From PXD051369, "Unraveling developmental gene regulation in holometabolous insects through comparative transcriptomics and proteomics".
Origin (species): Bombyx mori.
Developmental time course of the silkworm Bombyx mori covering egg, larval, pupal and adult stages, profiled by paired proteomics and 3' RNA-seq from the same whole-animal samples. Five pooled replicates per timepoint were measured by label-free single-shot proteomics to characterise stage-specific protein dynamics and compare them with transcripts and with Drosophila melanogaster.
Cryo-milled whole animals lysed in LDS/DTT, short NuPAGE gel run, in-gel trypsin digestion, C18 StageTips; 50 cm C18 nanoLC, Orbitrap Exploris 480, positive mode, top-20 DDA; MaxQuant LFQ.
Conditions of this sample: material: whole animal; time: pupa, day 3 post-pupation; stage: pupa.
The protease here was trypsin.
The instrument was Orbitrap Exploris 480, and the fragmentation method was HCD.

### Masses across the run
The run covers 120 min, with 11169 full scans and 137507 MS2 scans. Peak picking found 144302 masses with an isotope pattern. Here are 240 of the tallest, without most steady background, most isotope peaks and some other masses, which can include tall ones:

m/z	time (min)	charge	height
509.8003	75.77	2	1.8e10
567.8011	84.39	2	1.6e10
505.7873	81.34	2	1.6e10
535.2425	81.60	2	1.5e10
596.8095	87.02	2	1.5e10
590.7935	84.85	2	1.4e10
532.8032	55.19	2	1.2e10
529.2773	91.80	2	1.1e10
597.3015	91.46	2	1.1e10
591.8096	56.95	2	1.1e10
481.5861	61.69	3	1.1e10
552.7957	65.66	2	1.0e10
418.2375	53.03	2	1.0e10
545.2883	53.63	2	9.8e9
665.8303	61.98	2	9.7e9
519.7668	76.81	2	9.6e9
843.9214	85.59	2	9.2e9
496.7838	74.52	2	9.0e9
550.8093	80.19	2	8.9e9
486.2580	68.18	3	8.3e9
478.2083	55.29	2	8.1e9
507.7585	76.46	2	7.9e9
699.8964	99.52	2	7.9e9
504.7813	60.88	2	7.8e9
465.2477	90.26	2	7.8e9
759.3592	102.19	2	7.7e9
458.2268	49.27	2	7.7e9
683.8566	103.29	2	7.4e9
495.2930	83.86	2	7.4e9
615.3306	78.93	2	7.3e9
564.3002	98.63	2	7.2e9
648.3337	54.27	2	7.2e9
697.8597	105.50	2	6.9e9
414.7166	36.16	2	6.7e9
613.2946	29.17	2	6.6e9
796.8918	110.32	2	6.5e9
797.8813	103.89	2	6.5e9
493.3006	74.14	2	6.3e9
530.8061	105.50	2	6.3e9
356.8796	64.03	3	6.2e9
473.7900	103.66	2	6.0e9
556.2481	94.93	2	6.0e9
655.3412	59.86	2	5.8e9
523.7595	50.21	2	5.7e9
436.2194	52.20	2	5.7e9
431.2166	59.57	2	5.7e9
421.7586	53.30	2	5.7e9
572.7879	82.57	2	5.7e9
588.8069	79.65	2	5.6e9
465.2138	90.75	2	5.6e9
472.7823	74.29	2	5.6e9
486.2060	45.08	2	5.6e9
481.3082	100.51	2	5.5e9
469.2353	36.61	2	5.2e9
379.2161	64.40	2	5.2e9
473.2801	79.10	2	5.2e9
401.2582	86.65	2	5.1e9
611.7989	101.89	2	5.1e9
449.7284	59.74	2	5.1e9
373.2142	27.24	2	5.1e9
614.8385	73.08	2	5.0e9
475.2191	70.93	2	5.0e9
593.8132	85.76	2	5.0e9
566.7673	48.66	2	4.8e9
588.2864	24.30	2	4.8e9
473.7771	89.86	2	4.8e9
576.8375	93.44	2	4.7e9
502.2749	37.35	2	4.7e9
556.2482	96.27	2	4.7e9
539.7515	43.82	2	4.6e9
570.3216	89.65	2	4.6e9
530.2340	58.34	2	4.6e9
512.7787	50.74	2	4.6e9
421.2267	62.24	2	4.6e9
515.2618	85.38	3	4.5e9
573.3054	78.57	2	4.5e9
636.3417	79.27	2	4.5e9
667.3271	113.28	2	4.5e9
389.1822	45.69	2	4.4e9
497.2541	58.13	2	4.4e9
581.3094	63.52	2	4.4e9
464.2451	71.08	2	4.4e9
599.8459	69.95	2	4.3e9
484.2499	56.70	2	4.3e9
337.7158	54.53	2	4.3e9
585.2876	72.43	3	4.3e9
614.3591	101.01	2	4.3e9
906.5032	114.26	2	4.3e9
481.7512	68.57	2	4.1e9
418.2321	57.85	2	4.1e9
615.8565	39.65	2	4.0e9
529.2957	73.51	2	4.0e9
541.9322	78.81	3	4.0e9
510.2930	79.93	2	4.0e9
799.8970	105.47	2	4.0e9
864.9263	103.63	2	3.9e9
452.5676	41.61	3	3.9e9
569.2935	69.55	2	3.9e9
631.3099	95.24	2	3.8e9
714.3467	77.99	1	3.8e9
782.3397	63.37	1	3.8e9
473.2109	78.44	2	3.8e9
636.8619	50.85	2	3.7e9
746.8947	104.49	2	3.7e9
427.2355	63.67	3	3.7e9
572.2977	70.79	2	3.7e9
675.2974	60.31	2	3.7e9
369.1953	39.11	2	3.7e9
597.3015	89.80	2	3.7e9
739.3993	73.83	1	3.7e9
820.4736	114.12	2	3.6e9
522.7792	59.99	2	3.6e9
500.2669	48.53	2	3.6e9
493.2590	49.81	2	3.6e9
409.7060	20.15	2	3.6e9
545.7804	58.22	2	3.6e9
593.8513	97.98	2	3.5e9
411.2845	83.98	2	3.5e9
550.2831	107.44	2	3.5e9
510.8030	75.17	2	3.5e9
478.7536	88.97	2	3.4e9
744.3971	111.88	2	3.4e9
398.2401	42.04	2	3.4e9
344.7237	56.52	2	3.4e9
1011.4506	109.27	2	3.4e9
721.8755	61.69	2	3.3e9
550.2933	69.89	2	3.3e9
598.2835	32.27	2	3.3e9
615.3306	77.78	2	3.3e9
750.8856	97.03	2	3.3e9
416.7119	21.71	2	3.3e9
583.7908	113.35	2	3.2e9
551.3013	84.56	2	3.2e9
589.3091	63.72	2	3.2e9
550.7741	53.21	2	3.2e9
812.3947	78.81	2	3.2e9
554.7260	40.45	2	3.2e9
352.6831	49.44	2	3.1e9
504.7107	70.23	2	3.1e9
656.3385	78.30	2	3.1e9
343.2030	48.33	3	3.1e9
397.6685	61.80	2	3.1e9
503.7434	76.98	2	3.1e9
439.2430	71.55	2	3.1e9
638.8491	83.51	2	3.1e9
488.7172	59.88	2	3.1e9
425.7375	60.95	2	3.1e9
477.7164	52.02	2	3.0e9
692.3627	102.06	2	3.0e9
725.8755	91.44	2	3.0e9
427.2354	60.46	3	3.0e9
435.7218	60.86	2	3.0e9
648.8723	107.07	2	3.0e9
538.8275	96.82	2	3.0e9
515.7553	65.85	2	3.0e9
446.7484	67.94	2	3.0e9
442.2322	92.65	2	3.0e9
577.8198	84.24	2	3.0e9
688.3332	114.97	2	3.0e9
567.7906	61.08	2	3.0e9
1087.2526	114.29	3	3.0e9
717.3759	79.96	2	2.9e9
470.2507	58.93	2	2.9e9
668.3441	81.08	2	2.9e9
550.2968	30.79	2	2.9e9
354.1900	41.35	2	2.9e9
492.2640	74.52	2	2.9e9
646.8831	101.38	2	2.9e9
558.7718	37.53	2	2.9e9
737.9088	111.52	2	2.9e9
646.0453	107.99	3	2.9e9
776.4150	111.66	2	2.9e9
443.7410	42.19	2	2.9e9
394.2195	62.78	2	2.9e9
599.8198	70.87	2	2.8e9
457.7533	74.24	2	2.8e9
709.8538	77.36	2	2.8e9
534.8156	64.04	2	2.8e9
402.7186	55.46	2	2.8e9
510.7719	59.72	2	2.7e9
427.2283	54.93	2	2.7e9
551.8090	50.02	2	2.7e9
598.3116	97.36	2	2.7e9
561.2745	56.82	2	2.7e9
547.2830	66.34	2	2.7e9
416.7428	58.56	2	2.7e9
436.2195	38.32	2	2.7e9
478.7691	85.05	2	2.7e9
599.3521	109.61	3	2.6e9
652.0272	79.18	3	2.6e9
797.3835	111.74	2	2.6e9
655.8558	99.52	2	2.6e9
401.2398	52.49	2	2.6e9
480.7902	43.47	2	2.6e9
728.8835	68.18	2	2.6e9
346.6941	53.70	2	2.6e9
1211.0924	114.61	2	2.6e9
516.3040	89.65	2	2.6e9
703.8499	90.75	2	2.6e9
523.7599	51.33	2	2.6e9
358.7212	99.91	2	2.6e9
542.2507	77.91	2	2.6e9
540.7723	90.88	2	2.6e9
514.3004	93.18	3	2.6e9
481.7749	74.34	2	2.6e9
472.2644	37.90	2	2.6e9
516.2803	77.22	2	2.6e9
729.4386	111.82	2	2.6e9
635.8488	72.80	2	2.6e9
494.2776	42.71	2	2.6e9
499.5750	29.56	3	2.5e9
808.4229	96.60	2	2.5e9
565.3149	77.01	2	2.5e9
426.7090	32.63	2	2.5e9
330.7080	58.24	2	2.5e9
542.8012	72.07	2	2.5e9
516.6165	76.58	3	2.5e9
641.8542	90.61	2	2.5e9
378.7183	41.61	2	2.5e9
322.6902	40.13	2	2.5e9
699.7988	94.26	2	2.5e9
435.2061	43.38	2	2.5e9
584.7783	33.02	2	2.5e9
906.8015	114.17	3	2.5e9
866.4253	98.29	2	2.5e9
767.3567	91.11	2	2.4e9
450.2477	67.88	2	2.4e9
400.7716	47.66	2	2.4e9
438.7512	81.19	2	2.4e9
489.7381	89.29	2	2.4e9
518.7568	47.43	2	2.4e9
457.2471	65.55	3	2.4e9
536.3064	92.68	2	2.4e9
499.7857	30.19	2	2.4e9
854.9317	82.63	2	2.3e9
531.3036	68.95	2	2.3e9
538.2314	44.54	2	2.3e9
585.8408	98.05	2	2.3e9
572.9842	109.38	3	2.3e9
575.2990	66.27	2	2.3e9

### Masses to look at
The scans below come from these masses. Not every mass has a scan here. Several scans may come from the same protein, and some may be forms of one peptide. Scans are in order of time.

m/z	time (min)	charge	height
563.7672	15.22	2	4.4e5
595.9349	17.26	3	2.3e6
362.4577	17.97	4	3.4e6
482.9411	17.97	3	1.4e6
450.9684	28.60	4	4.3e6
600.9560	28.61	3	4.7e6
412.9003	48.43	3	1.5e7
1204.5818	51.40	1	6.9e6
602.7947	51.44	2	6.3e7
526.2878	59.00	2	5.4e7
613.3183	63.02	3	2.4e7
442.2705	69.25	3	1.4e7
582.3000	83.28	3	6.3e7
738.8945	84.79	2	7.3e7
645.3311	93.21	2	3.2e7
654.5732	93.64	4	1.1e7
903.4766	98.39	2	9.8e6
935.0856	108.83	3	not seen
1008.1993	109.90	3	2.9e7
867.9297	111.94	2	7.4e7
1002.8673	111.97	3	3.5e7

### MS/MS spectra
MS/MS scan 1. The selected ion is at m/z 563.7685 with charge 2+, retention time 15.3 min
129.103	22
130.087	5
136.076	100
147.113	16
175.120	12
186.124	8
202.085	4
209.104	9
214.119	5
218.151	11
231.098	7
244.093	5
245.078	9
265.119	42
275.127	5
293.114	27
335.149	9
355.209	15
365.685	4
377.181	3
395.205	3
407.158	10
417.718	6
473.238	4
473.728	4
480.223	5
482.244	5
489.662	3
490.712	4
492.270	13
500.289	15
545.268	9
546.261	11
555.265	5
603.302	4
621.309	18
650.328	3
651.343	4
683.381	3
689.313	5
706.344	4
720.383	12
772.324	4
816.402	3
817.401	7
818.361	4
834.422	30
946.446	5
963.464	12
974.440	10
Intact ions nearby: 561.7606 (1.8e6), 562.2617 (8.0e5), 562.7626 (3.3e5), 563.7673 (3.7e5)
Likeliest peptide: YENVEHHAK
Match probability: 99%
Source protein: Failed axon connections protein (A0A8R1WM08)
Peak labels:
129.103	22	y1-H2O
130.087	5	y1-NH3
136.076	100	imm. Y
147.113	16	y1
175.120	12	none
186.124	8	internal NV-CO
202.085	4	none
209.104	9	internal HA
214.119	5	internal NV
218.151	11	y2
231.098	7	none
244.093	5	internal EN
245.078	9	none
265.119	42	a2
275.127	5	internal HH
293.114	27	b2
335.149	9	none
355.209	15	y3
365.685	4	none
377.181	3	none
395.205	3	none
407.158	10	b3
417.718	6	y7++
473.238	4	y8-H2O++
473.728	4	y8-NH3++
480.223	5	internal NVEH
482.244	5	y8++
489.662	3	none
490.712	4	b8++
492.270	13	y4
500.289	15	none
545.268	9	none
546.261	11	none
555.265	5	precursor-NH3++
603.302	4	y5-H2O
621.309	18	y5
650.328	3	none
651.343	4	none
683.381	3	none
689.313	5	none
706.344	4	none
720.383	12	y6
772.324	4	b6
816.402	3	y7-H2O
817.401	7	y7-NH3
818.361	4	none
834.422	30	y7
946.446	5	y8-NH3
963.464	12	y8
974.440	10	none

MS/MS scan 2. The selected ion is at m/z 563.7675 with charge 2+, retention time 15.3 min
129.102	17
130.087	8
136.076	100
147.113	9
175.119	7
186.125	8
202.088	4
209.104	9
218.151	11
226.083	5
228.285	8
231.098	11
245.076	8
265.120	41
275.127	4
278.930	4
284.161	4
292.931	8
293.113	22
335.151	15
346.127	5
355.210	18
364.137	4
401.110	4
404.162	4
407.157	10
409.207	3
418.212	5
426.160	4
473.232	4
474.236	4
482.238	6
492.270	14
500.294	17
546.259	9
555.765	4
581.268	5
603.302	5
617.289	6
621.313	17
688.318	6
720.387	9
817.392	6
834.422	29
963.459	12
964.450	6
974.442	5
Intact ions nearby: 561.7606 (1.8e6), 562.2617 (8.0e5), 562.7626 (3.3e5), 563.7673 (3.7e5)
Same precursor as scan 1 and at about the same time. Shared peaks include that scan's y2, y3, y4, y5, y6, y7, y8 and y8++.
Likeliest peptide: YENVEHHAK
Match probability: 99%
Source protein: Failed axon connections protein (A0A8R1WM08)
Peak labels:
129.102	17	y1-H2O
130.087	8	y1-NH3
136.076	100	imm. Y
147.113	9	y1
175.119	7	none
186.125	8	none
202.088	4	none
209.104	9	internal HA
218.151	11	y2
226.083	5	none
228.285	8	none
231.098	11	none
245.076	8	none
265.120	41	a2
275.127	4	internal HH
278.930	4	none
284.161	4	none
292.931	8	none
293.113	22	b2
335.151	15	none
346.127	5	none
355.210	18	y3
364.137	4	none
401.110	4	none
404.162	4	none
407.157	10	b3
409.207	3	y7-NH3++
418.212	5	none
426.160	4	none
473.232	4	y8-H2O++
474.236	4	none
482.238	6	y8++
492.270	14	y4
500.294	17	none
546.259	9	none
555.765	4	none
581.268	5	none
603.302	5	y5-H2O
617.289	6	none
621.313	17	y5
688.318	6	none
720.387	9	y6
817.392	6	y7-NH3
834.422	29	y7
963.459	12	y8
964.450	6	none
974.442	5	none

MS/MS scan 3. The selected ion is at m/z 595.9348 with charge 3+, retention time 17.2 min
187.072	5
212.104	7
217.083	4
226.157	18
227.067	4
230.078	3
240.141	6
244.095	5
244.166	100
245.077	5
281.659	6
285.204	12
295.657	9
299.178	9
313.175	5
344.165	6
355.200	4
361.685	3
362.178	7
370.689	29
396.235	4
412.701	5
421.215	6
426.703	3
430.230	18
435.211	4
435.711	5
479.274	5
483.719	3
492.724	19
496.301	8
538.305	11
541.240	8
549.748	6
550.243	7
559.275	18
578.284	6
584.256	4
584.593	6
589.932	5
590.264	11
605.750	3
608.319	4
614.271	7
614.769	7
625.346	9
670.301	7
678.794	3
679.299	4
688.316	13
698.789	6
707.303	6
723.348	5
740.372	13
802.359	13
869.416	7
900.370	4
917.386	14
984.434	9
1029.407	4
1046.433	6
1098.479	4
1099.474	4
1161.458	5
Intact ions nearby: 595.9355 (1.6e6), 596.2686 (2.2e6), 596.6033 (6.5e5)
Likeliest peptide: RKPNEDEDNEEGEPK
Match probability: 99%
Source protein: Nucleoplasmin isoform 2 (692956, Q2F5N9)
Peak labels:
187.072	5	internal EG
212.104	7	internal PN
217.083	4	internal ED-CO
226.157	18	y2-H2O
227.067	4	internal ED-H2O
230.078	3	internal DN
240.141	6	b4-NH3++
244.095	5	internal NE
244.166	100	y2
245.077	5	internal ED
281.659	6	none
285.204	12	b2
295.657	9	none
299.178	9	none
313.175	5	b5++
344.165	6	none
355.200	4	y3-H2O
361.685	3	b6-H2O++
362.178	7	b6-NH3++
370.689	29	b6++
396.235	4	none
412.701	5	none
421.215	6	none
426.703	3	b7-NH3++
430.230	18	y4
435.211	4	b7++
435.711	5	none
479.274	5	b4-NH3
483.719	3	b8-H2O++
492.724	19	b8++
496.301	8	b4
538.305	11	none
541.240	8	b9-NH3++
549.748	6	b9++
550.243	7	none
559.275	18	y5
578.284	6	none
584.256	4	none
584.593	6	none
589.932	5	precursor-H2O+++
590.264	11	precursor-NH3+++
605.750	3	b10-NH3++
608.319	4	b5-NH3
614.271	7	b10++
614.769	7	b10++ iso1
625.346	9	b5
670.301	7	y6-H2O
678.794	3	b11++
679.299	4	b11++ iso1
688.316	13	y6
698.789	6	b12-NH3++
707.303	6	b12++
723.348	5	b6-NH3
740.372	13	b6
802.359	13	y7
869.416	7	b7
900.370	4	y8-NH3
917.386	14	y8
984.434	9	b8
1029.407	4	y9-NH3
1046.433	6	y9
1098.479	4	b9
1099.474	4	b9 iso1
1161.458	5	y10

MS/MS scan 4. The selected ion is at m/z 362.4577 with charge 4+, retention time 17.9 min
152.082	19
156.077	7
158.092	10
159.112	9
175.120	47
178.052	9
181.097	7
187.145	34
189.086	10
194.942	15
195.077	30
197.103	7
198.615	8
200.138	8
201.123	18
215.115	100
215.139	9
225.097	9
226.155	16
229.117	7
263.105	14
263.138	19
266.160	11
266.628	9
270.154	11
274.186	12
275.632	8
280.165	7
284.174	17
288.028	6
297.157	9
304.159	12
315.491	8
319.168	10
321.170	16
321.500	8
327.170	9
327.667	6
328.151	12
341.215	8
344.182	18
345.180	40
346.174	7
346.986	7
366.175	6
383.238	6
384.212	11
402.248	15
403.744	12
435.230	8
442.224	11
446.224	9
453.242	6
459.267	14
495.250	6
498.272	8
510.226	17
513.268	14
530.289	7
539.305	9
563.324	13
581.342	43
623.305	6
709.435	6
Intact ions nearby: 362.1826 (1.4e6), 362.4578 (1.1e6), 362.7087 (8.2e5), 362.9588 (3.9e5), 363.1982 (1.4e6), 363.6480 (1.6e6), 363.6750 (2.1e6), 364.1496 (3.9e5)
Likeliest peptide: KSEPAQPKPTVHK
Match probability: 99%
Source protein: Failed axon connections protein (A0A8R1WM08)
Peak labels:
152.082	19	none
156.077	7	none
158.092	10	none
159.112	9	none
175.120	47	none
178.052	9	none
181.097	7	none
187.145	34	none
189.086	10	none
194.942	15	none
195.077	30	none
197.103	7	none
198.615	8	none
200.138	8	none
201.123	18	none
215.115	100	none
215.139	9	none
225.097	9	none
226.155	16	none
229.117	7	none
263.105	14	none
263.138	19	none
266.160	11	y2-H2O
266.628	9	none
270.154	11	none
274.186	12	none
275.632	8	none
280.165	7	none
284.174	17	y2
288.028	6	none
297.157	9	internal PAQ
304.159	12	none
315.491	8	none
319.168	10	none
321.170	16	b6++
321.500	8	none
327.170	9	b3-H2O
327.667	6	none
328.151	12	b3-NH3
341.215	8	none
344.182	18	none
345.180	40	b3
346.174	7	none
346.986	7	none
366.175	6	none
383.238	6	y3
384.212	11	none
402.248	15	none
403.744	12	y7++
435.230	8	none
442.224	11	b4
446.224	9	none
453.242	6	none
459.267	14	y8-NH3++
495.250	6	b5-H2O
498.272	8	none
510.226	17	none
513.268	14	b5
530.289	7	none
539.305	9	none
563.324	13	y5-H2O
581.342	43	y5
623.305	6	b6-H2O
709.435	6	y6

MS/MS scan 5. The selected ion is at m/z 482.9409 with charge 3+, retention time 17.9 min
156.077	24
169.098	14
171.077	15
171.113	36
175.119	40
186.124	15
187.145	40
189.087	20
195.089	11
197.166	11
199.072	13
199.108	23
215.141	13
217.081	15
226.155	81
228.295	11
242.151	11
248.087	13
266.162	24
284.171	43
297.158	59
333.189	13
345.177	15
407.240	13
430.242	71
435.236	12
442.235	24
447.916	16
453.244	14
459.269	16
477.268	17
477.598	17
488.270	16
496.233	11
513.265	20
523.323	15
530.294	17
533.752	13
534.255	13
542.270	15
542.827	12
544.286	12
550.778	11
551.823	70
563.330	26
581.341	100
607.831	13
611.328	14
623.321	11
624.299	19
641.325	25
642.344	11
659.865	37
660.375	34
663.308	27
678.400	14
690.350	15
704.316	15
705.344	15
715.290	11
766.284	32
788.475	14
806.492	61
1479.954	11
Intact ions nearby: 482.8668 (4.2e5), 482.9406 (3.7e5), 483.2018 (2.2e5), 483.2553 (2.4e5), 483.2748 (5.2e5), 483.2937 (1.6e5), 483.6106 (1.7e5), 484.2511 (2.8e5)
Same neutral mass as scan 4, in a different charge state and at about the same time. Shared peaks include that scan's b3, b4, b5, y2 and y5.
Likeliest peptide: KSEPAQPKPTVHK
Match probability: 99%
Source protein: Failed axon connections protein (A0A8R1WM08)
Peak labels:
156.077	24	none
169.098	14	none
171.077	15	none
171.113	36	none
175.119	40	none
186.124	15	none
187.145	40	none
189.087	20	none
195.089	11	none
197.166	11	none
199.072	13	none
199.108	23	b2-NH3
215.141	13	none
217.081	15	none
226.155	81	none
228.295	11	none
242.151	11	none
248.087	13	none
266.162	24	y2-H2O
284.171	43	y2
297.158	59	internal PAQ
333.189	13	none
345.177	15	b3
407.240	13	none
430.242	71	none
435.236	12	internal PTVH
442.235	24	b4
447.916	16	none
453.244	14	none
459.269	16	y8-NH3++
477.268	17	precursor-NH3+++
477.598	17	precursor-NH3+++ iso1
488.270	16	none
496.233	11	b5-NH3
513.265	20	b5
523.323	15	internal PKPTV
530.294	17	none
533.752	13	none
534.255	13	none
542.270	15	none
542.827	12	y10-H2O++
544.286	12	none
550.778	11	none
551.823	70	y10++
563.330	26	y5-H2O
581.341	100	y5
607.831	13	y11-NH3++
611.328	14	none
623.321	11	b6-H2O
624.299	19	b6-NH3
641.325	25	b6
642.344	11	b12-NH3++
659.865	37	y12++
660.375	34	none
663.308	27	none
678.400	14	none
690.350	15	none
704.316	15	none
705.344	15	none
715.290	11	none
766.284	32	none
788.475	14	y7-H2O
806.492	61	y7
1479.954	11	none

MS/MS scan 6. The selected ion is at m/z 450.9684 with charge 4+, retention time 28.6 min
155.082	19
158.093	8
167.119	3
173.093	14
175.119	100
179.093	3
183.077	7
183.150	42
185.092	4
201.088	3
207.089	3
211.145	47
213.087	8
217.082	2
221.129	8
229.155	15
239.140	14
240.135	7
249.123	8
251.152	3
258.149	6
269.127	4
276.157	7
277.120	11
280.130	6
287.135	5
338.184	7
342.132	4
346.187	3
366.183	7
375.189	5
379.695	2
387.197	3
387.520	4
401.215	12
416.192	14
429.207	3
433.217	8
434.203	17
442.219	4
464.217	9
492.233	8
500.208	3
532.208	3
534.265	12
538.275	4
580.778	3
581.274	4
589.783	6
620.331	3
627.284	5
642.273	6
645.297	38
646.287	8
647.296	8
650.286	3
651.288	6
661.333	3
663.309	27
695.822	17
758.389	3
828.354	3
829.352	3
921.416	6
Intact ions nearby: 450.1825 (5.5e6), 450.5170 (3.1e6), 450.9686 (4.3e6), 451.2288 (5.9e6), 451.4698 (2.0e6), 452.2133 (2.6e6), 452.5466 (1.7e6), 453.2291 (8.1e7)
Likeliest peptide: EAPLPDEKGDEKSEEK
Match probability: 99%
Source protein: Failed axon connections protein (A0A8R1WM08)
Peak labels:
155.082	19	none
158.093	8	none
167.119	3	none
173.093	14	a2
175.119	100	none
179.093	3	none
183.077	7	b2-H2O
183.150	42	none
185.092	4	none
201.088	3	b2
207.089	3	none
211.145	47	none
213.087	8	none
217.082	2	none
221.129	8	none
229.155	15	none
239.140	14	none
240.135	7	none
249.123	8	none
251.152	3	none
258.149	6	y2-H2O
269.127	4	none
276.157	7	y2
277.120	11	none
280.130	6	b3-H2O
287.135	5	none
338.184	7	none
342.132	4	internal PDE
346.187	3	none
366.183	7	y6-H2O++
375.189	5	y6++
379.695	2	none
387.197	3	none
387.520	4	none
401.215	12	none
416.192	14	none
429.207	3	none
433.217	8	none
434.203	17	none
442.219	4	none
464.217	9	y12+++
492.233	8	y4
500.208	3	none
532.208	3	none
534.265	12	y14+++
538.275	4	none
580.778	3	y10-H2O++
581.274	4	y10-NH3++
589.783	6	y10++
620.331	3	y5
627.284	5	none
642.273	6	internal PDEKGD
645.297	38	none
646.287	8	none
647.296	8	y11++
650.286	3	none
651.288	6	none
661.333	3	none
663.309	27	none
695.822	17	y12++
758.389	3	none
828.354	3	none
829.352	3	none
921.416	6	y8

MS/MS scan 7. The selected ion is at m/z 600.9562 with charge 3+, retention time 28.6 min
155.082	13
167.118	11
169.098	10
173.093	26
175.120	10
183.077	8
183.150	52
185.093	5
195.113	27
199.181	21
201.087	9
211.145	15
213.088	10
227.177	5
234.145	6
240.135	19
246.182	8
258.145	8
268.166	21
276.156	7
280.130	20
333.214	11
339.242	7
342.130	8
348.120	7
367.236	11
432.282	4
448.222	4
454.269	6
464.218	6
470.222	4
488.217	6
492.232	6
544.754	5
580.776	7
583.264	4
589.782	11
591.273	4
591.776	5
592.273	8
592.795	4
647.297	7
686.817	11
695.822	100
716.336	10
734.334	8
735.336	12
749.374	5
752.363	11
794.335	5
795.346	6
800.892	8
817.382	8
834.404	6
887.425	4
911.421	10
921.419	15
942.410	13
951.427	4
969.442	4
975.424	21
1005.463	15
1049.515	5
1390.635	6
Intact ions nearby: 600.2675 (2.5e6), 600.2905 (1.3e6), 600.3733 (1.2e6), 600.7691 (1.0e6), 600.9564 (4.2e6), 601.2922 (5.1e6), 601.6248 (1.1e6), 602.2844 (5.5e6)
The same neutral mass as scan 6, at another charge and at about the same time. The peaks in common include scan 6's b2, y2, y4, y8, y10++, y11++ and y12++.
Likeliest peptide: EAPLPDEKGDEKSEEK
Match probability: 99%
Source protein: Failed axon connections protein (A0A8R1WM08)
Peak labels:
155.082	13	none
167.118	11	none
169.098	10	none
173.093	26	a2
175.120	10	none
183.077	8	b2-H2O
183.150	52	none
185.093	5	none
195.113	27	none
199.181	21	none
201.087	9	b2
211.145	15	none
213.088	10	none
227.177	5	none
234.145	6	none
240.135	19	none
246.182	8	none
258.145	8	y2-H2O
268.166	21	none
276.156	7	y2
280.130	20	b3-H2O
333.214	11	none
339.242	7	none
342.130	8	internal PDE
348.120	7	none
367.236	11	none
432.282	4	none
448.222	4	none
454.269	6	none
464.218	6	none
470.222	4	none
488.217	6	none
492.232	6	y4
544.754	5	none
580.776	7	y10-H2O++
583.264	4	none
589.782	11	y10++
591.273	4	b11++
591.776	5	b11++ iso1
592.273	8	none
592.795	4	none
647.297	7	y11++
686.817	11	y12-H2O++
695.822	100	y12++
716.336	10	none
734.334	8	b7-H2O
735.336	12	none
749.374	5	y6
752.363	11	y13++
794.335	5	none
795.346	6	none
800.892	8	y14++
817.382	8	none
834.404	6	none
887.425	4	none
911.421	10	none
921.419	15	y8
942.410	13	none
951.427	4	none
969.442	4	none
975.424	21	none
1005.463	15	none
1049.515	5	y9
1390.635	6	y12

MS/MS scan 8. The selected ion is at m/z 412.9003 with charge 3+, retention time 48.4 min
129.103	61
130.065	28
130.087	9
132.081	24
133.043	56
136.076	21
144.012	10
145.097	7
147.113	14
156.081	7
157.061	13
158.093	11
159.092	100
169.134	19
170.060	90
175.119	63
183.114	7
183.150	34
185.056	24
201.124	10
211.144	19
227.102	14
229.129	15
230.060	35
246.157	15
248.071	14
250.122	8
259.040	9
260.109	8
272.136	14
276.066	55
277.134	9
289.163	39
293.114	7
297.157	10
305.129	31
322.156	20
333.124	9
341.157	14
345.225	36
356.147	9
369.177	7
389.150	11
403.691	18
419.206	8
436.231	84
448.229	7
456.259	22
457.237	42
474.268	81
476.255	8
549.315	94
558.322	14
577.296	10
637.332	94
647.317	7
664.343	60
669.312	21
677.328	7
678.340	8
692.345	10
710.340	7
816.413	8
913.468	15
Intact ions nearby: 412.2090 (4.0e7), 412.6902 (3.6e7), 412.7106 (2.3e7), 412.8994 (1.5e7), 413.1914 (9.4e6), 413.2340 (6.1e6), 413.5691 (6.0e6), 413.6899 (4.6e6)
Likeliest peptide: LPLPEEPEKGK
Match probability: 90%
Source protein: Failed axon connections protein (A0A8R1WM08)
Peak labels:
129.103	61	y1-H2O
130.065	28	none
130.087	9	y1-NH3
132.081	24	none
133.043	56	none
136.076	21	none
144.012	10	none
145.097	7	none
147.113	14	y1
156.081	7	none
157.061	13	none
158.093	11	none
159.092	100	none
169.134	19	none
170.060	90	none
175.119	63	none
183.114	7	none
183.150	34	a2
185.056	24	none
201.124	10	none
211.144	19	b2
227.102	14	none
229.129	15	none
230.060	35	none
246.157	15	none
248.071	14	none
250.122	8	none
259.040	9	none
260.109	8	none
272.136	14	none
276.066	55	none
277.134	9	none
289.163	39	none
293.114	7	none
297.157	10	none
305.129	31	none
322.156	20	none
333.124	9	none
341.157	14	none
345.225	36	none
356.147	9	none
369.177	7	none
389.150	11	none
403.691	18	none
419.206	8	none
436.231	84	none
448.229	7	y8-H2O++
456.259	22	none
457.237	42	y8++
474.268	81	none
476.255	8	none
549.315	94	none
558.322	14	y5
577.296	10	none
637.332	94	none
647.317	7	none
664.343	60	none
669.312	21	none
677.328	7	none
678.340	8	none
692.345	10	none
710.340	7	none
816.413	8	y7
913.468	15	y8

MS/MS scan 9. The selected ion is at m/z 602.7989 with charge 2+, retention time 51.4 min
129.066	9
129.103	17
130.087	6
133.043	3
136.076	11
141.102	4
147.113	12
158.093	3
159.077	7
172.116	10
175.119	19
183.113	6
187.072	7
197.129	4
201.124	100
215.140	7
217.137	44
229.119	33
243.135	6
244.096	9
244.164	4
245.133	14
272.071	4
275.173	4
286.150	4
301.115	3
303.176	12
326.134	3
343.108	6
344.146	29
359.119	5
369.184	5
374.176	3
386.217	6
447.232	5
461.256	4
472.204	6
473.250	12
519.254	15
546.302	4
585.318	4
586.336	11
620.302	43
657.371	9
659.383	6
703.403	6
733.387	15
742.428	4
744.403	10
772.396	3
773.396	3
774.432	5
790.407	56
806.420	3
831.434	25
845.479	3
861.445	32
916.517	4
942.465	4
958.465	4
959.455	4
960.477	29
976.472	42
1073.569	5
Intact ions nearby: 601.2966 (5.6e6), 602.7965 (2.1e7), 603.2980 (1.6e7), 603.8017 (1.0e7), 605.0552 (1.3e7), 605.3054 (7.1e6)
Likeliest peptide: DLDAGLTSEQR
Match probability: 90%
Source protein: Failed axon connections protein (A0A8R1WM08)
Peak labels:
129.066	9	internal AG
129.103	17	none
130.087	6	none
133.043	3	none
136.076	11	none
141.102	4	none
147.113	12	none
158.093	3	y1-NH3
159.077	7	internal DA-CO
172.116	10	none
175.119	19	y1
183.113	6	none
187.072	7	internal DA
197.129	4	internal LT-H2O
201.124	100	a2
215.140	7	internal LT
217.137	44	none
229.119	33	b2
243.135	6	none
244.096	9	none
244.164	4	none
245.133	14	none
272.071	4	none
275.173	4	none
286.150	4	y2-NH3
301.115	3	none
303.176	12	y2
326.134	3	b3-H2O
343.108	6	none
344.146	29	b3
359.119	5	none
369.184	5	none
374.176	3	none
386.217	6	none
447.232	5	none
461.256	4	none
472.204	6	b5
473.250	12	none
519.254	15	y4
546.302	4	none
585.318	4	none
586.336	11	none
620.302	43	y5
657.371	9	none
659.383	6	none
703.403	6	none
733.387	15	y6
742.428	4	none
744.403	10	none
772.396	3	y7-H2O
773.396	3	none
774.432	5	none
790.407	56	y7
806.420	3	none
831.434	25	none
845.479	3	none
861.445	32	y8
916.517	4	none
942.465	4	none
958.465	4	y9-H2O
959.455	4	y9-NH3
960.477	29	none
976.472	42	y9
1073.569	5	none

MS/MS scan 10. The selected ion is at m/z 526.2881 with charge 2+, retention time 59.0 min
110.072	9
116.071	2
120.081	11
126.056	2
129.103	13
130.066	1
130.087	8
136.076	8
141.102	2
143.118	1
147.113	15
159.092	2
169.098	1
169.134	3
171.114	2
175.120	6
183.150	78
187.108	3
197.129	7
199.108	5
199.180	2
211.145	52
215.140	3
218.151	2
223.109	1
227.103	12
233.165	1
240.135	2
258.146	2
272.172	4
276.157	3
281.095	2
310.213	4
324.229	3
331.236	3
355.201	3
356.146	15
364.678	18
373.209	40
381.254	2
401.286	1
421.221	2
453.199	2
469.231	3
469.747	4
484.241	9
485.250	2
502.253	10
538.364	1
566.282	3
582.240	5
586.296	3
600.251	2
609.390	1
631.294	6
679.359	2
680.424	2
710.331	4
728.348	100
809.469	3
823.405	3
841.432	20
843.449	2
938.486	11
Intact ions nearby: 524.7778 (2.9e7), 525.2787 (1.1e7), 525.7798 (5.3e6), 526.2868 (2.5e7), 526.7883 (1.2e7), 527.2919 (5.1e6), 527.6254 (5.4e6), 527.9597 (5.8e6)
Against scan 8, this peptide measures about 185.12 Da lighter. The peaks in common include that scan's b2 and y1. Moved by the same mass, divided by the ion's charge: scan 8's y5 to 373.209 (y3 here), y7 to 631.294 (y5 here), y8 to 728.348 (y6 here), y8++ to 364.678 (y6++ here).
Likeliest peptide: LPLPEEPEK
Match probability: 99%
Source protein: Failed axon connections protein (A0A8R1WM08)
Peak labels:
110.072	9	none
116.071	2	none
120.081	11	none
126.056	2	none
129.103	13	y1-H2O
130.066	1	none
130.087	8	y1-NH3
136.076	8	none
141.102	2	none
143.118	1	none
147.113	15	y1
159.092	2	none
169.098	1	none
169.134	3	none
171.114	2	none
175.120	6	none
183.150	78	a2
187.108	3	none
197.129	7	none
199.108	5	internal PE-CO
199.180	2	none
211.145	52	b2
215.140	3	none
218.151	2	none
223.109	1	none
227.103	12	internal PE
233.165	1	none
240.135	2	none
258.146	2	y2-H2O
272.172	4	none
276.157	3	y2
281.095	2	none
310.213	4	none
324.229	3	b3
331.236	3	none
355.201	3	y3-H2O
356.146	15	internal PEE
364.678	18	y6++
373.209	40	y3
381.254	2	none
401.286	1	none
421.221	2	y7++
453.199	2	internal PEEP
469.231	3	internal LPEE
469.747	4	y8++
484.241	9	y4-H2O
485.250	2	none
502.253	10	y4
538.364	1	none
566.282	3	internal PLPEE
582.240	5	internal PEEPE
586.296	3	none
600.251	2	none
609.390	1	none
631.294	6	y5
679.359	2	none
680.424	2	none
710.331	4	y6-H2O
728.348	100	y6
809.469	3	none
823.405	3	none
841.432	20	y7
843.449	2	none
938.486	11	y8

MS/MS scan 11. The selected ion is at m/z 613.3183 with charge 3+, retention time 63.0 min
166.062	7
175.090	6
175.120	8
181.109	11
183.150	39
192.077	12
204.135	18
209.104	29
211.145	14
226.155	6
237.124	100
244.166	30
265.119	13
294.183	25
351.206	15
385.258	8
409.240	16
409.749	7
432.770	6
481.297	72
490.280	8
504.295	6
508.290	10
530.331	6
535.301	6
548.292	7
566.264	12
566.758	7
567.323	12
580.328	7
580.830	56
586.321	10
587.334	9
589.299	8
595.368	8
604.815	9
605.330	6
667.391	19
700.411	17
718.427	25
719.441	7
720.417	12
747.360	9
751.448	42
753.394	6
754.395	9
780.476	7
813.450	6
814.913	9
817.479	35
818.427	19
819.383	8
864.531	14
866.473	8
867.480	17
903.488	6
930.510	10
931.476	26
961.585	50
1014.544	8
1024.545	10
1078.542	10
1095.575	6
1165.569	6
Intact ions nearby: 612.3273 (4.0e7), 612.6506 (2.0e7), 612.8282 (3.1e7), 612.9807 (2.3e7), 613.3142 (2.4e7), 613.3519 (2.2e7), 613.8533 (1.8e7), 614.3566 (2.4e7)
Likeliest peptide: AHGIGVHSQDEIIEFGK picked at isotope +1
Match probability: 65%
Source protein: Failed axon connections protein (A0A8R1WM08), if the peptide is right
Peak labels:
166.062	7	none
175.090	6	none
175.120	8	none
181.109	11	a2
183.150	39	none
192.077	12	none
204.135	18	y2
209.104	29	b2
211.145	14	none
226.155	6	none
237.124	100	none
244.166	30	none
265.119	13	none
294.183	25	none
351.206	15	y3
385.258	8	none
409.240	16	none
409.749	7	none
432.770	6	none
481.297	72	none
490.280	8	none
504.295	6	none
508.290	10	none
530.331	6	none
535.301	6	b6
548.292	7	none
566.264	12	b11++
566.758	7	none
567.323	12	none
580.328	7	none
580.830	56	none
586.321	10	none
587.334	9	none
589.299	8	y16+++
595.368	8	none
604.815	9	none
605.330	6	none
667.391	19	none
700.411	17	none
718.427	25	none
719.441	7	none
720.417	12	none
747.360	9	none
751.448	42	none
753.394	6	none
754.395	9	none
780.476	7	none
813.450	6	none
814.913	9	y15++
817.479	35	none
818.427	19	y7-NH3
819.383	8	none
864.531	14	none
866.473	8	none
867.480	17	none
903.488	6	none
930.510	10	none
931.476	26	none
961.585	50	none
1014.544	8	none
1024.545	10	none
1078.542	10	y9
1095.575	6	none
1165.569	6	y10

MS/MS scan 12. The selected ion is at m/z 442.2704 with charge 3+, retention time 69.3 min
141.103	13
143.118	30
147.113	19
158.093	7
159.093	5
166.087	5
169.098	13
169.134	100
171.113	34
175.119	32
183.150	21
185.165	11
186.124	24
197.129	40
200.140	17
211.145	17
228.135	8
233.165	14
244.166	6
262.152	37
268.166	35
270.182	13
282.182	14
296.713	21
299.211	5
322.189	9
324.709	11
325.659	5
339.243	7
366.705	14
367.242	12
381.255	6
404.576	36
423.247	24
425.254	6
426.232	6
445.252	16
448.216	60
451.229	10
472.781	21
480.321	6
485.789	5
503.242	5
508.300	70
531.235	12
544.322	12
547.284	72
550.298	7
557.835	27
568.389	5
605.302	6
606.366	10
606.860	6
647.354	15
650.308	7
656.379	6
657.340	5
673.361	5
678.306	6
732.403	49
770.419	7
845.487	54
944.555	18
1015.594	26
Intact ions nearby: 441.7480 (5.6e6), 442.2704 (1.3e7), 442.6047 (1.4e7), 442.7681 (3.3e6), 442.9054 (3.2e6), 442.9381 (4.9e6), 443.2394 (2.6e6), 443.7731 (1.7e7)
Likeliest peptide: LPVAVLK[Carbamidomethyl]VGESR
Match probability: 90%
Source protein: Nucleoplasmin isoform 2 (692956, Q2F5N9)
Peak labels:
141.103	13	none
143.118	30	internal VA-CO
147.113	19	none
158.093	7	y1-NH3
159.093	5	none
166.087	5	none
169.098	13	none
169.134	100	internal PV-CO
171.113	34	internal VA
175.119	32	y1
183.150	21	a2
185.165	11	none
186.124	24	none
197.129	40	internal PV
200.140	17	none
211.145	17	b2
228.135	8	none
233.165	14	none
244.166	6	none
262.152	37	y2
268.166	35	internal PVA
270.182	13	internal VAV
282.182	14	none
296.713	21	none
299.211	5	internal LK[Carbamidomethyl]
322.189	9	none
324.709	11	none
325.659	5	none
339.243	7	none
366.705	14	y6++
367.242	12	none
381.255	6	b4
404.576	36	y11+++
423.247	24	y7++
425.254	6	none
426.232	6	none
445.252	16	none
448.216	60	y4
451.229	10	none
472.781	21	y8++
480.321	6	b5
485.789	5	none
503.242	5	none
508.300	70	y9++
531.235	12	none
544.322	12	none
547.284	72	y5
550.298	7	none
557.835	27	y10++
568.389	5	none
605.302	6	none
606.366	10	y11++
606.860	6	none
647.354	15	none
650.308	7	none
656.379	6	none
657.340	5	none
673.361	5	none
678.306	6	none
732.403	49	y6
770.419	7	none
845.487	54	y7
944.555	18	y8
1015.594	26	y9

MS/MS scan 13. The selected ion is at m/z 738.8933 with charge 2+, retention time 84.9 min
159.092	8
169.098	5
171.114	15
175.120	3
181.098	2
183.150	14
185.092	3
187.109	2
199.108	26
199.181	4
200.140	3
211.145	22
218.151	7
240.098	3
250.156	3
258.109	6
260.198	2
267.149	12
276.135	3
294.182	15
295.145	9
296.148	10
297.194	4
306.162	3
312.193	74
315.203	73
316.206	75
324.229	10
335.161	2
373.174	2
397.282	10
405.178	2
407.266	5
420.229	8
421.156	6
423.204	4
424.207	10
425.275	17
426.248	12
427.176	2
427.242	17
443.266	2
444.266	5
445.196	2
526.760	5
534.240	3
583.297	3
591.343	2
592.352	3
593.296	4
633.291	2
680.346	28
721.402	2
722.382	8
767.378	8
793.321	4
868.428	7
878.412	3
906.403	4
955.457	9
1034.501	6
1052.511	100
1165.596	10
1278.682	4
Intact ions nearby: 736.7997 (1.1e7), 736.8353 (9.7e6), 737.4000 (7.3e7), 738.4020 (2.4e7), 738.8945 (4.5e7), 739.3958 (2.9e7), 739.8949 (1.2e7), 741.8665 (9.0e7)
Likeliest peptide: TPLLPSTSPYC[Carbamidomethyl]LK
Match probability: 99%
Source protein: Failed axon connections protein (A0A8R1WM08)
Peak labels:
159.092	8	none
169.098	5	none
171.114	15	a2
175.120	3	none
181.098	2	b2-H2O
183.150	14	internal PL-CO
185.092	3	internal PS
187.109	2	none
199.108	26	b2
199.181	4	none
200.140	3	none
211.145	22	internal PL
218.151	7	none
240.098	3	none
250.156	3	none
258.109	6	none
260.198	2	y2
267.149	12	none
276.135	3	none
294.182	15	b3-H2O
295.145	9	none
296.148	10	none
297.194	4	none
306.162	3	none
312.193	74	b3
315.203	73	none
316.206	75	none
324.229	10	internal PLL
335.161	2	none
373.174	2	internal PSTS
397.282	10	a4
405.178	2	none
407.266	5	b4-H2O
420.229	8	y3
421.156	6	internal PYC[Carbamidomethyl]
423.204	4	none
424.207	10	none
425.275	17	b4
426.248	12	none
427.176	2	none
427.242	17	none
443.266	2	none
444.266	5	none
445.196	2	none
526.760	5	y9++
534.240	3	internal PYC[Carbamidomethyl]L
583.297	3	y4
591.343	2	none
592.352	3	none
593.296	4	none
633.291	2	internal PSTSPY
680.346	28	y5
721.402	2	none
722.382	8	none
767.378	8	y6
793.321	4	none
868.428	7	y7
878.412	3	none
906.403	4	none
955.457	9	y8
1034.501	6	y9-H2O
1052.511	100	y9
1165.596	10	y10
1278.682	4	y11

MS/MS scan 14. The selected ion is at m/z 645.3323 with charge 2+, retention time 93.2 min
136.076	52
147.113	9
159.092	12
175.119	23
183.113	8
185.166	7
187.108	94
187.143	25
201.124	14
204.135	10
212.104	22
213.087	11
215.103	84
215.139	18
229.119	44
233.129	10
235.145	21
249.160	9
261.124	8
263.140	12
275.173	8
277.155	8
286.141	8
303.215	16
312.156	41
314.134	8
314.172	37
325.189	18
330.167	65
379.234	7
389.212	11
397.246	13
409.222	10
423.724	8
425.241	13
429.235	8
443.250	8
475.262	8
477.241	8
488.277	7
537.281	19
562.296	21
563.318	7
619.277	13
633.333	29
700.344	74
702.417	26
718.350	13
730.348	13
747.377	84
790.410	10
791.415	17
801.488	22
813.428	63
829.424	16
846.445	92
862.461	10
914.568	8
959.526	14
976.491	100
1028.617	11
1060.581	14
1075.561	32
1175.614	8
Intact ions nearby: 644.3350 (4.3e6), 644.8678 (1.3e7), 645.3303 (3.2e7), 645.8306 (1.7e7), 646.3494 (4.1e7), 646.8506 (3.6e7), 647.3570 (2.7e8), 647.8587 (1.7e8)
Likeliest peptide: DVVYLYQFSR
Match probability: 99%
Source protein: Failed axon connections protein (A0A8R1WM08)
Peak labels:
136.076	52	imm. Y
147.113	9	none
159.092	12	none
175.119	23	y1
183.113	8	none
185.166	7	none
187.108	94	a2
187.143	25	none
201.124	14	none
204.135	10	none
212.104	22	none
213.087	11	none
215.103	84	b2
215.139	18	none
229.119	44	none
233.129	10	none
235.145	21	none
249.160	9	none
261.124	8	none
263.140	12	none
275.173	8	none
277.155	8	none
286.141	8	none
303.215	16	none
312.156	41	none
314.134	8	none
314.172	37	b3
325.189	18	none
330.167	65	none
379.234	7	none
389.212	11	none
397.246	13	none
409.222	10	y3
423.724	8	none
425.241	13	none
429.235	8	none
443.250	8	none
475.262	8	none
477.241	8	b4
488.277	7	none
537.281	19	y4
562.296	21	none
563.318	7	none
619.277	13	none
633.333	29	none
700.344	74	y5
702.417	26	none
718.350	13	none
730.348	13	none
747.377	84	none
790.410	10	none
791.415	17	none
801.488	22	none
813.428	63	y6
829.424	16	none
846.445	92	none
862.461	10	none
914.568	8	none
959.526	14	none
976.491	100	y7
1028.617	11	none
1060.581	14	none
1075.561	32	y8
1175.614	8	none
Apparently also in the isolation window: YPNLVTLVNAGK (2+, m/z 644.87): y1 at 147.113, y2 at 204.135, b2 at 261.124, y3 at 275.173, y7 at 702.417, y8 at 801.488, y9 at 914.568, y10 at 1028.617

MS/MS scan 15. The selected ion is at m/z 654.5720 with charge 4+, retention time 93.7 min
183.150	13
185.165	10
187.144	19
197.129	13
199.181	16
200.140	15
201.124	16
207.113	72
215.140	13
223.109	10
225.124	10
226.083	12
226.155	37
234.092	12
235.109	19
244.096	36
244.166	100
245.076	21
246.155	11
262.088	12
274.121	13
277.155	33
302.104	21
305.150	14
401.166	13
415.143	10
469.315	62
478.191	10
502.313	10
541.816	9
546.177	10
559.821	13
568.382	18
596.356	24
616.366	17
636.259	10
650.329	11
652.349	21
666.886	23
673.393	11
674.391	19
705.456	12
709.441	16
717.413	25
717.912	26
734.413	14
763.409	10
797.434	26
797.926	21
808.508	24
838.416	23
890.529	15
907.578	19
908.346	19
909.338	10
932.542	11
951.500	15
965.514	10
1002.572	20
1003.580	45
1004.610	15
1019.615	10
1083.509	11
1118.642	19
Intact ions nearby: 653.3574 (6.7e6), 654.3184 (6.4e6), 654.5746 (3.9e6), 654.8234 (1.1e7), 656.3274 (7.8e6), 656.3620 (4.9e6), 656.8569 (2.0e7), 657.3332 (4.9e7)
Likeliest peptide: AYQDWDEIC[Carbamidomethyl]TTLDLNAHVPKPK picked at isotope +1
Match probability: 99%
Source protein: Failed axon connections protein (A0A8R1WM08)
Peak labels:
183.150	13	none
185.165	10	none
187.144	19	none
197.129	13	none
199.181	16	none
200.140	15	none
201.124	16	none
207.113	72	a2
215.140	13	none
223.109	10	none
225.124	10	none
226.083	12	none
226.155	37	y2-H2O
234.092	12	none
235.109	19	b2
244.096	36	none
244.166	100	y2
245.076	21	none
246.155	11	none
262.088	12	none
274.121	13	none
277.155	33	none
302.104	21	none
305.150	14	none
401.166	13	none
415.143	10	none
469.315	62	y4
478.191	10	b4
502.313	10	y9++
541.816	9	none
546.177	10	none
559.821	13	y10++
568.382	18	y5
596.356	24	none
616.366	17	y11++
636.259	10	none
650.329	11	none
652.349	21	none
666.886	23	y12++
673.393	11	none
674.391	19	none
705.456	12	none
709.441	16	none
717.413	25	y13++
717.912	26	y13++ iso1
734.413	14	none
763.409	10	none
797.434	26	y14++
797.926	21	none
808.508	24	none
838.416	23	none
890.529	15	y8
907.578	19	none
908.346	19	b7
909.338	10	none
932.542	11	none
951.500	15	none
965.514	10	none
1002.572	20	none
1003.580	45	none
1004.610	15	none
1019.615	10	none
1083.509	11	none
1118.642	19	y10

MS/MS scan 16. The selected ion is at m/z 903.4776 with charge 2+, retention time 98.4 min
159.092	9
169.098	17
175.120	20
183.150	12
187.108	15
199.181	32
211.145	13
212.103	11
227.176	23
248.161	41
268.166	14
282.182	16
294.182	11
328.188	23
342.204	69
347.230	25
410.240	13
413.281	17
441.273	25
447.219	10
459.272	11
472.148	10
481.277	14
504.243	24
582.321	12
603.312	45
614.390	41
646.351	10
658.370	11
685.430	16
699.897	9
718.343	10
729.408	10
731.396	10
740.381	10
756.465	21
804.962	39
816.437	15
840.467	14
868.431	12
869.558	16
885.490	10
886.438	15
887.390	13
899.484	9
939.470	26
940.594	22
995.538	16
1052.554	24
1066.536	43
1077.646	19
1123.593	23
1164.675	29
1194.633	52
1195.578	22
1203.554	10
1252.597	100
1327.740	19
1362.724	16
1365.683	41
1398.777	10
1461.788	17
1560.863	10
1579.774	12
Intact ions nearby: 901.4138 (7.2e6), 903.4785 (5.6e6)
Likeliest peptide: LIDVLGEYSSAAQGLNR
Match probability: 99%
Source protein: Alpha-tubulin N-acetyltransferase (A0A8R2ALP4)
Peak labels:
159.092	9	none
169.098	17	none
175.120	20	y1
183.150	12	none
187.108	15	none
199.181	32	a2
211.145	13	none
212.103	11	none
227.176	23	b2
248.161	41	none
268.166	14	none
282.182	16	none
294.182	11	none
328.188	23	internal IDV
342.204	69	b3
347.230	25	none
410.240	13	none
413.281	17	a4
441.273	25	b4
447.219	10	none
459.272	11	y4
472.148	10	none
481.277	14	none
504.243	24	none
582.321	12	none
603.312	45	none
614.390	41	none
646.351	10	none
658.370	11	y6
685.430	16	none
699.897	9	none
718.343	10	none
729.408	10	y7
731.396	10	none
740.381	10	none
756.465	21	none
804.962	39	none
816.437	15	y8
840.467	14	none
868.431	12	none
869.558	16	none
885.490	10	none
886.438	15	y9-NH3
887.390	13	none
899.484	9	none
939.470	26	none
940.594	22	none
995.538	16	none
1052.554	24	none
1066.536	43	y10
1077.646	19	none
1123.593	23	none
1164.675	29	none
1194.633	52	none
1195.578	22	y11
1203.554	10	none
1252.597	100	y12
1327.740	19	none
1362.724	16	none
1365.683	41	y13
1398.777	10	none
1461.788	17	none
1560.863	10	none
1579.774	12	y15

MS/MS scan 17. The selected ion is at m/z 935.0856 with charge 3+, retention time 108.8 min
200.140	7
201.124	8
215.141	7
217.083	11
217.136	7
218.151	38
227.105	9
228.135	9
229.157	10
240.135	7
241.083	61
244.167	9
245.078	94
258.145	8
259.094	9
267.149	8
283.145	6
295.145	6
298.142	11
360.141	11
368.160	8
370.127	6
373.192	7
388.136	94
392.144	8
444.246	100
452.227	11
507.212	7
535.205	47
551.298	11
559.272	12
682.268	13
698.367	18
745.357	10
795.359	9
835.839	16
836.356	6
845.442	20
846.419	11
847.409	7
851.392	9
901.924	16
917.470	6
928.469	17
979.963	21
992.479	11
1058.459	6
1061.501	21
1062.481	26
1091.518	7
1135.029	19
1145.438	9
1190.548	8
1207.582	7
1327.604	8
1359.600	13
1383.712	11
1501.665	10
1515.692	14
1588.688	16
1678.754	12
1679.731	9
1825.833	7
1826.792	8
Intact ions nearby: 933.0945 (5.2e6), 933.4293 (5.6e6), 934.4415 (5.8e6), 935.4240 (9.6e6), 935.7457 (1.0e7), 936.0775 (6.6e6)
Likeliest peptide: [Acetyl]-TDEFFYGVTLSSSHQSETWDPEAK
Match probability: 99%
Source protein: Nucleoplasmin isoform 2 (692956, Q2F5N9)
Peak labels:
200.140	7	y2-H2O
201.124	8	y2-NH3
215.141	7	internal TL
217.083	11	internal SE
217.136	7	none
218.151	38	y2
227.105	9	internal PE
228.135	9	none
229.157	10	none
240.135	7	internal GVT-H2O
241.083	61	b2-H2O
244.167	9	none
245.078	94	internal DE
258.145	8	internal GVT
259.094	9	b2
267.149	8	internal FF-CO
283.145	6	none
295.145	6	internal FF
298.142	11	internal PEA
360.141	11	a3
368.160	8	internal FYG
370.127	6	b3-H2O
373.192	7	none
388.136	94	b3
392.144	8	internal DEF
444.246	100	y4
452.227	11	none
507.212	7	a4
535.205	47	b4
551.298	11	none
559.272	12	y5
682.268	13	b5
698.367	18	none
745.357	10	y6
795.359	9	none
835.839	16	none
836.356	6	none
845.442	20	none
846.419	11	none
847.409	7	none
851.392	9	y15++
901.924	16	y16++
917.470	6	none
928.469	17	none
979.963	21	y18++
992.479	11	none
1058.459	6	none
1061.501	21	y19++
1062.481	26	y9
1091.518	7	none
1135.029	19	y20++
1145.438	9	none
1190.548	8	y10
1207.582	7	none
1327.604	8	y11
1359.600	13	none
1383.712	11	none
1501.665	10	y13
1515.692	14	none
1588.688	16	y14
1678.754	12	none
1679.731	9	none
1825.833	7	none
1826.792	8	none

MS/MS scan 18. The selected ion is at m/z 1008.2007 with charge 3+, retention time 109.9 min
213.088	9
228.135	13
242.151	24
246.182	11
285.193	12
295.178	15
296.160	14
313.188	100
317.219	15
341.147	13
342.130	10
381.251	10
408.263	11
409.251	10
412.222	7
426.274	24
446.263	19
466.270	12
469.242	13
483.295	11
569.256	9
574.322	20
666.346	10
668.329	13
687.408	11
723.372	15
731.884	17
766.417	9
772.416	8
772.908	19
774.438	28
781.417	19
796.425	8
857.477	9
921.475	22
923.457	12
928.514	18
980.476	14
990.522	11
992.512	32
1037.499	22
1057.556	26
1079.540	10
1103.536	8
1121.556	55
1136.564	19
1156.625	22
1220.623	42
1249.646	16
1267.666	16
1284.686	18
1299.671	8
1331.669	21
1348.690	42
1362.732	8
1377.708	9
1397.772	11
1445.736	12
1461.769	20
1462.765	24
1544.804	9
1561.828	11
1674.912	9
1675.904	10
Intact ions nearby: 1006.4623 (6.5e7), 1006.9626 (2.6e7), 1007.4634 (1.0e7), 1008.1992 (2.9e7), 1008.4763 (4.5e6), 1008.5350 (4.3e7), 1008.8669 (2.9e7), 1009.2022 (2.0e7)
Likeliest peptide: QALLGPDAKPDELNVIQVEAM[Oxidation]SLQEAVK
Match probability: 99%
Source protein: Nucleoplasmin isoform 2 (692956, Q2F5N9)
Peak labels:
213.088	9	internal PD
228.135	13	internal LN
242.151	24	internal IQ
246.182	11	y2
285.193	12	a3
295.178	15	b3-H2O
296.160	14	b3-NH3
313.188	100	b3
317.219	15	y3
341.147	13	internal GPDA
342.130	10	internal PDE
381.251	10	internal LLGP
408.263	11	b4-H2O
409.251	10	b4-NH3
412.222	7	internal PDAK
426.274	24	b4
446.263	19	y4
466.270	12	b5-NH3
469.242	13	none
483.295	11	b5
569.256	9	internal PDELN
574.322	20	y5
666.346	10	b13-NH3++
668.329	13	internal PDELNV
687.408	11	y6
723.372	15	b14-NH3++
731.884	17	b14++
766.417	9	b8
772.416	8	b15-H2O++
772.908	19	b15-NH3++
774.438	28	y7
781.417	19	b15++
796.425	8	none
857.477	9	y8-CH4SO
921.475	22	y8
923.457	12	none
928.514	18	y9-CH4SO
980.476	14	none
990.522	11	none
992.512	32	y9
1037.499	22	none
1057.556	26	y10-CH4SO
1079.540	10	none
1103.536	8	y10-H2O
1121.556	55	y10
1136.564	19	none
1156.625	22	y11-CH4SO
1220.623	42	y11
1249.646	16	none
1267.666	16	none
1284.686	18	y12-CH4SO
1299.671	8	none
1331.669	21	none
1348.690	42	none
1362.732	8	none
1377.708	9	none
1397.772	11	y13-CH4SO
1445.736	12	b14-NH3
1461.769	20	y13
1462.765	24	b14
1544.804	9	b15-NH3
1561.828	11	b15
1674.912	9	b16
1675.904	10	b16 iso1

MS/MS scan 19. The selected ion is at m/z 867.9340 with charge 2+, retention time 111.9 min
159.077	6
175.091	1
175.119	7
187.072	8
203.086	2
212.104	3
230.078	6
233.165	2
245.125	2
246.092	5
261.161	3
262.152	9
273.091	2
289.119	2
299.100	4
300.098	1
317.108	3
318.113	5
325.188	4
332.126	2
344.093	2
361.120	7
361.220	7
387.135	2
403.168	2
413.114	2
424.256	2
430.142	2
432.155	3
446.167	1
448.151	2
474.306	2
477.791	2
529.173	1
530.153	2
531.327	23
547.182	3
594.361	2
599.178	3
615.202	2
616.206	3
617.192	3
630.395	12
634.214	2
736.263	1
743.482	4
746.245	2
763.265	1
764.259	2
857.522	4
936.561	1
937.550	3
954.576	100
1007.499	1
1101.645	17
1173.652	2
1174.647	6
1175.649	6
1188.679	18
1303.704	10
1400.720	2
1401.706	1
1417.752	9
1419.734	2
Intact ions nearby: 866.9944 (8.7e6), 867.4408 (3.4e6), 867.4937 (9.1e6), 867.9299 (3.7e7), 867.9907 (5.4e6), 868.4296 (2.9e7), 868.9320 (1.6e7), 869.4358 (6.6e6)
Likeliest peptide: DAMNDSFPNLVGLVSR
Match probability: 90%
Source protein: Failed axon connections protein (A0A8R1WM08)
Peak labels:
159.077	6	a2
175.091	1	internal AM-CO
175.119	7	y1
187.072	8	b2
203.086	2	internal AM
212.104	3	internal PN
230.078	6	internal ND
233.165	2	none
245.125	2	y2-NH3
246.092	5	internal MN
261.161	3	none
262.152	9	y2
273.091	2	none
289.119	2	none
299.100	4	internal NDS-H2O
300.098	1	b3-H2O
317.108	3	internal NDS
318.113	5	b3
325.188	4	internal PNL
332.126	2	none
344.093	2	none
361.120	7	internal MND
361.220	7	y3
387.135	2	none
403.168	2	none
413.114	2	none
424.256	2	internal PNLV
430.142	2	none
432.155	3	b4
446.167	1	none
448.151	2	internal MNDS
474.306	2	y4
477.791	2	y9++
529.173	1	b5-H2O
530.153	2	b5-NH3
531.327	23	y5
547.182	3	b5
594.361	2	internal PNLVGL
599.178	3	none
615.202	2	none
616.206	3	b6-H2O
617.192	3	b6-NH3
630.395	12	y6
634.214	2	b6
736.263	1	none
743.482	4	y7
746.245	2	none
763.265	1	none
764.259	2	b7-NH3
857.522	4	y8
936.561	1	y9-H2O
937.550	3	y9-NH3
954.576	100	y9
1007.499	1	none
1101.645	17	y10
1173.652	2	none
1174.647	6	none
1175.649	6	none
1188.679	18	y11
1303.704	10	y12
1400.720	2	y13-NH3
1401.706	1	none
1417.752	9	y13
1419.734	2	none

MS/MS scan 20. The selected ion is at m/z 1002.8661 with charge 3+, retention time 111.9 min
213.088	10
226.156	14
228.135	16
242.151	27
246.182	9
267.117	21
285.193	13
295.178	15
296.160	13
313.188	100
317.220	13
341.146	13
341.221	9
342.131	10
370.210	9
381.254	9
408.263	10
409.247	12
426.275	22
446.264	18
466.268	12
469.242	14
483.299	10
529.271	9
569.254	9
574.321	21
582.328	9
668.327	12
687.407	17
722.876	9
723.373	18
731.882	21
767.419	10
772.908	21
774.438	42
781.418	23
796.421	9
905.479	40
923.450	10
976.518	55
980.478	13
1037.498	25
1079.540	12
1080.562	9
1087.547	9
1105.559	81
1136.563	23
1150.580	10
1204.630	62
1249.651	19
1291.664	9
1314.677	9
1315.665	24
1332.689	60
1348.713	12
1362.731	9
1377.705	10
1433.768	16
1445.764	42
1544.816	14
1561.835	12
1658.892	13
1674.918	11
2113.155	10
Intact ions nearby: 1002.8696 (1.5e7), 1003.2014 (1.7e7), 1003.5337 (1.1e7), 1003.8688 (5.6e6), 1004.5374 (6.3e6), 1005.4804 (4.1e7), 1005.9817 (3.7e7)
Relative to scan 18, the neutral mass is about 16.00 Da lighter. Shared peaks include that scan's b15++, b16, y2, y3, y4, y5, y6 and y7. Shifted by that mass: that scan's y8 to 905.479, y9 to 976.518, y10 to 1105.559, y11 to 1204.630, y13 to 1445.764.
Likeliest peptide: QALLGPDAKPDELNVIQVEAMSLQEAVK
Match probability: 99%
Source protein: Nucleoplasmin isoform 2 (692956, Q2F5N9)
Peak labels:
213.088	10	internal PD
226.156	14	internal KP
228.135	16	internal LN
242.151	27	internal IQ
246.182	9	y2
267.117	21	none
285.193	13	a3
295.178	15	b3-H2O
296.160	13	b3-NH3
313.188	100	b3
317.220	13	y3
341.146	13	internal GPDA
341.221	9	internal VIQ
342.131	10	internal PDE
370.210	9	none
381.254	9	internal LLGP
408.263	10	b4-H2O
409.247	12	b4-NH3
426.275	22	b4
446.264	18	y4
466.268	12	b5-NH3
469.242	14	none
483.299	10	b5
529.271	9	none
569.254	9	none
574.321	21	y5
582.328	9	none
668.327	12	internal PDELNV
687.407	17	y6
722.876	9	b14-H2O++
723.373	18	none
731.882	21	b14++
767.419	10	none
772.908	21	none
774.438	42	y7
781.418	23	b15++
796.421	9	none
905.479	40	y8
923.450	10	none
976.518	55	y9
980.478	13	none
1037.498	25	none
1079.540	12	none
1080.562	9	none
1087.547	9	y10-H2O
1105.559	81	y10
1136.563	23	none
1150.580	10	none
1204.630	62	y11
1249.651	19	none
1291.664	9	none
1314.677	9	y12-H2O
1315.665	24	y12-NH3
1332.689	60	y12
1348.713	12	b13
1362.731	9	none
1377.705	10	none
1433.768	16	none
1445.764	42	y13
1544.816	14	none
1561.835	12	b15
1658.892	13	y15
1674.918	11	b16
2113.155	10	none

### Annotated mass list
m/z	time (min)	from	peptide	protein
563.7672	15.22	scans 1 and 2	YENVEHHAK	Failed axon connections protein (A0A8R1WM08)
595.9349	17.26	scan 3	RKPNEDEDNEEGEPK	Nucleoplasmin isoform 2 (Q2F5N9)
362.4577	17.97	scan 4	KSEPAQPKPTVHK	Failed axon connections protein (A0A8R1WM08)
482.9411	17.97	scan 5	KSEPAQPKPTVHK	Failed axon connections protein (A0A8R1WM08)
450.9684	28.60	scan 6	EAPLPDEKGDEKSEEK	Failed axon connections protein (A0A8R1WM08)
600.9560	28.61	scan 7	EAPLPDEKGDEKSEEK	Failed axon connections protein (A0A8R1WM08)
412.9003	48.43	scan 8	LPLPEEPEKGK	Failed axon connections protein (A0A8R1WM08)
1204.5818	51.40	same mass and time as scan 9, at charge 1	DLDAGLTSEQR	Failed axon connections protein (A0A8R1WM08)
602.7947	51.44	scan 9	DLDAGLTSEQR	Failed axon connections protein (A0A8R1WM08)
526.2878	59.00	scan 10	LPLPEEPEK	Failed axon connections protein (A0A8R1WM08)
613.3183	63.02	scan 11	AHGIGVHSQDEIIEFGK picked at isotope +1 (uncertain)	Failed axon connections protein (A0A8R1WM08), if the peptide is right
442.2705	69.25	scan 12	LPVAVLK[Carbamidomethyl]VGESR	Nucleoplasmin isoform 2 (Q2F5N9)
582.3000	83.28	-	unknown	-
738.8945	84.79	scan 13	TPLLPSTSPYC[Carbamidomethyl]LK	Failed axon connections protein (A0A8R1WM08)
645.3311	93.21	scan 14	DVVYLYQFSR	Failed axon connections protein (A0A8R1WM08)
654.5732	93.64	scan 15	AYQDWDEIC[Carbamidomethyl]TTLDLNAHVPKPK picked at isotope +1	Failed axon connections protein (A0A8R1WM08)
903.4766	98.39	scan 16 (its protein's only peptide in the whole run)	LIDVLGEYSSAAQGLNR	Alpha-tubulin N-acetyltransferase (A0A8R2ALP4) (rests on one peptide)
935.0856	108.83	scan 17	[Acetyl]-TDEFFYGVTLSSSHQSETWDPEAK	Nucleoplasmin isoform 2 (Q2F5N9)
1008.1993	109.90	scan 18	QALLGPDAKPDELNVIQVEAM[Oxidation]SLQEAVK	Nucleoplasmin isoform 2 (Q2F5N9)
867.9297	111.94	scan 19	DAMNDSFPNLVGLVSR	Failed axon connections protein (A0A8R1WM08)
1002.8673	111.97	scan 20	QALLGPDAKPDELNVIQVEAMSLQEAVK	Nucleoplasmin isoform 2 (Q2F5N9)

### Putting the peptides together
- Scans 1, 2, 4, 5, 6, 7, 8, 9, 10, 13, 14, 15 and 19: 10 peptides of Failed axon connections protein (A0A8R1WM08). These scans cover residues 33-61, 67-89, 101-109, 144-154, 286-301, 306-327 and 342-352 of its 375 residues. Scan 11 may belong here too.
- Scans 3, 12, 17, 18 and 20: 4 peptides of Nucleoplasmin isoform 2 (692956, Q2F5N9). These scans cover residues 2-25, 38-77 and 150-164 of its 187 residues.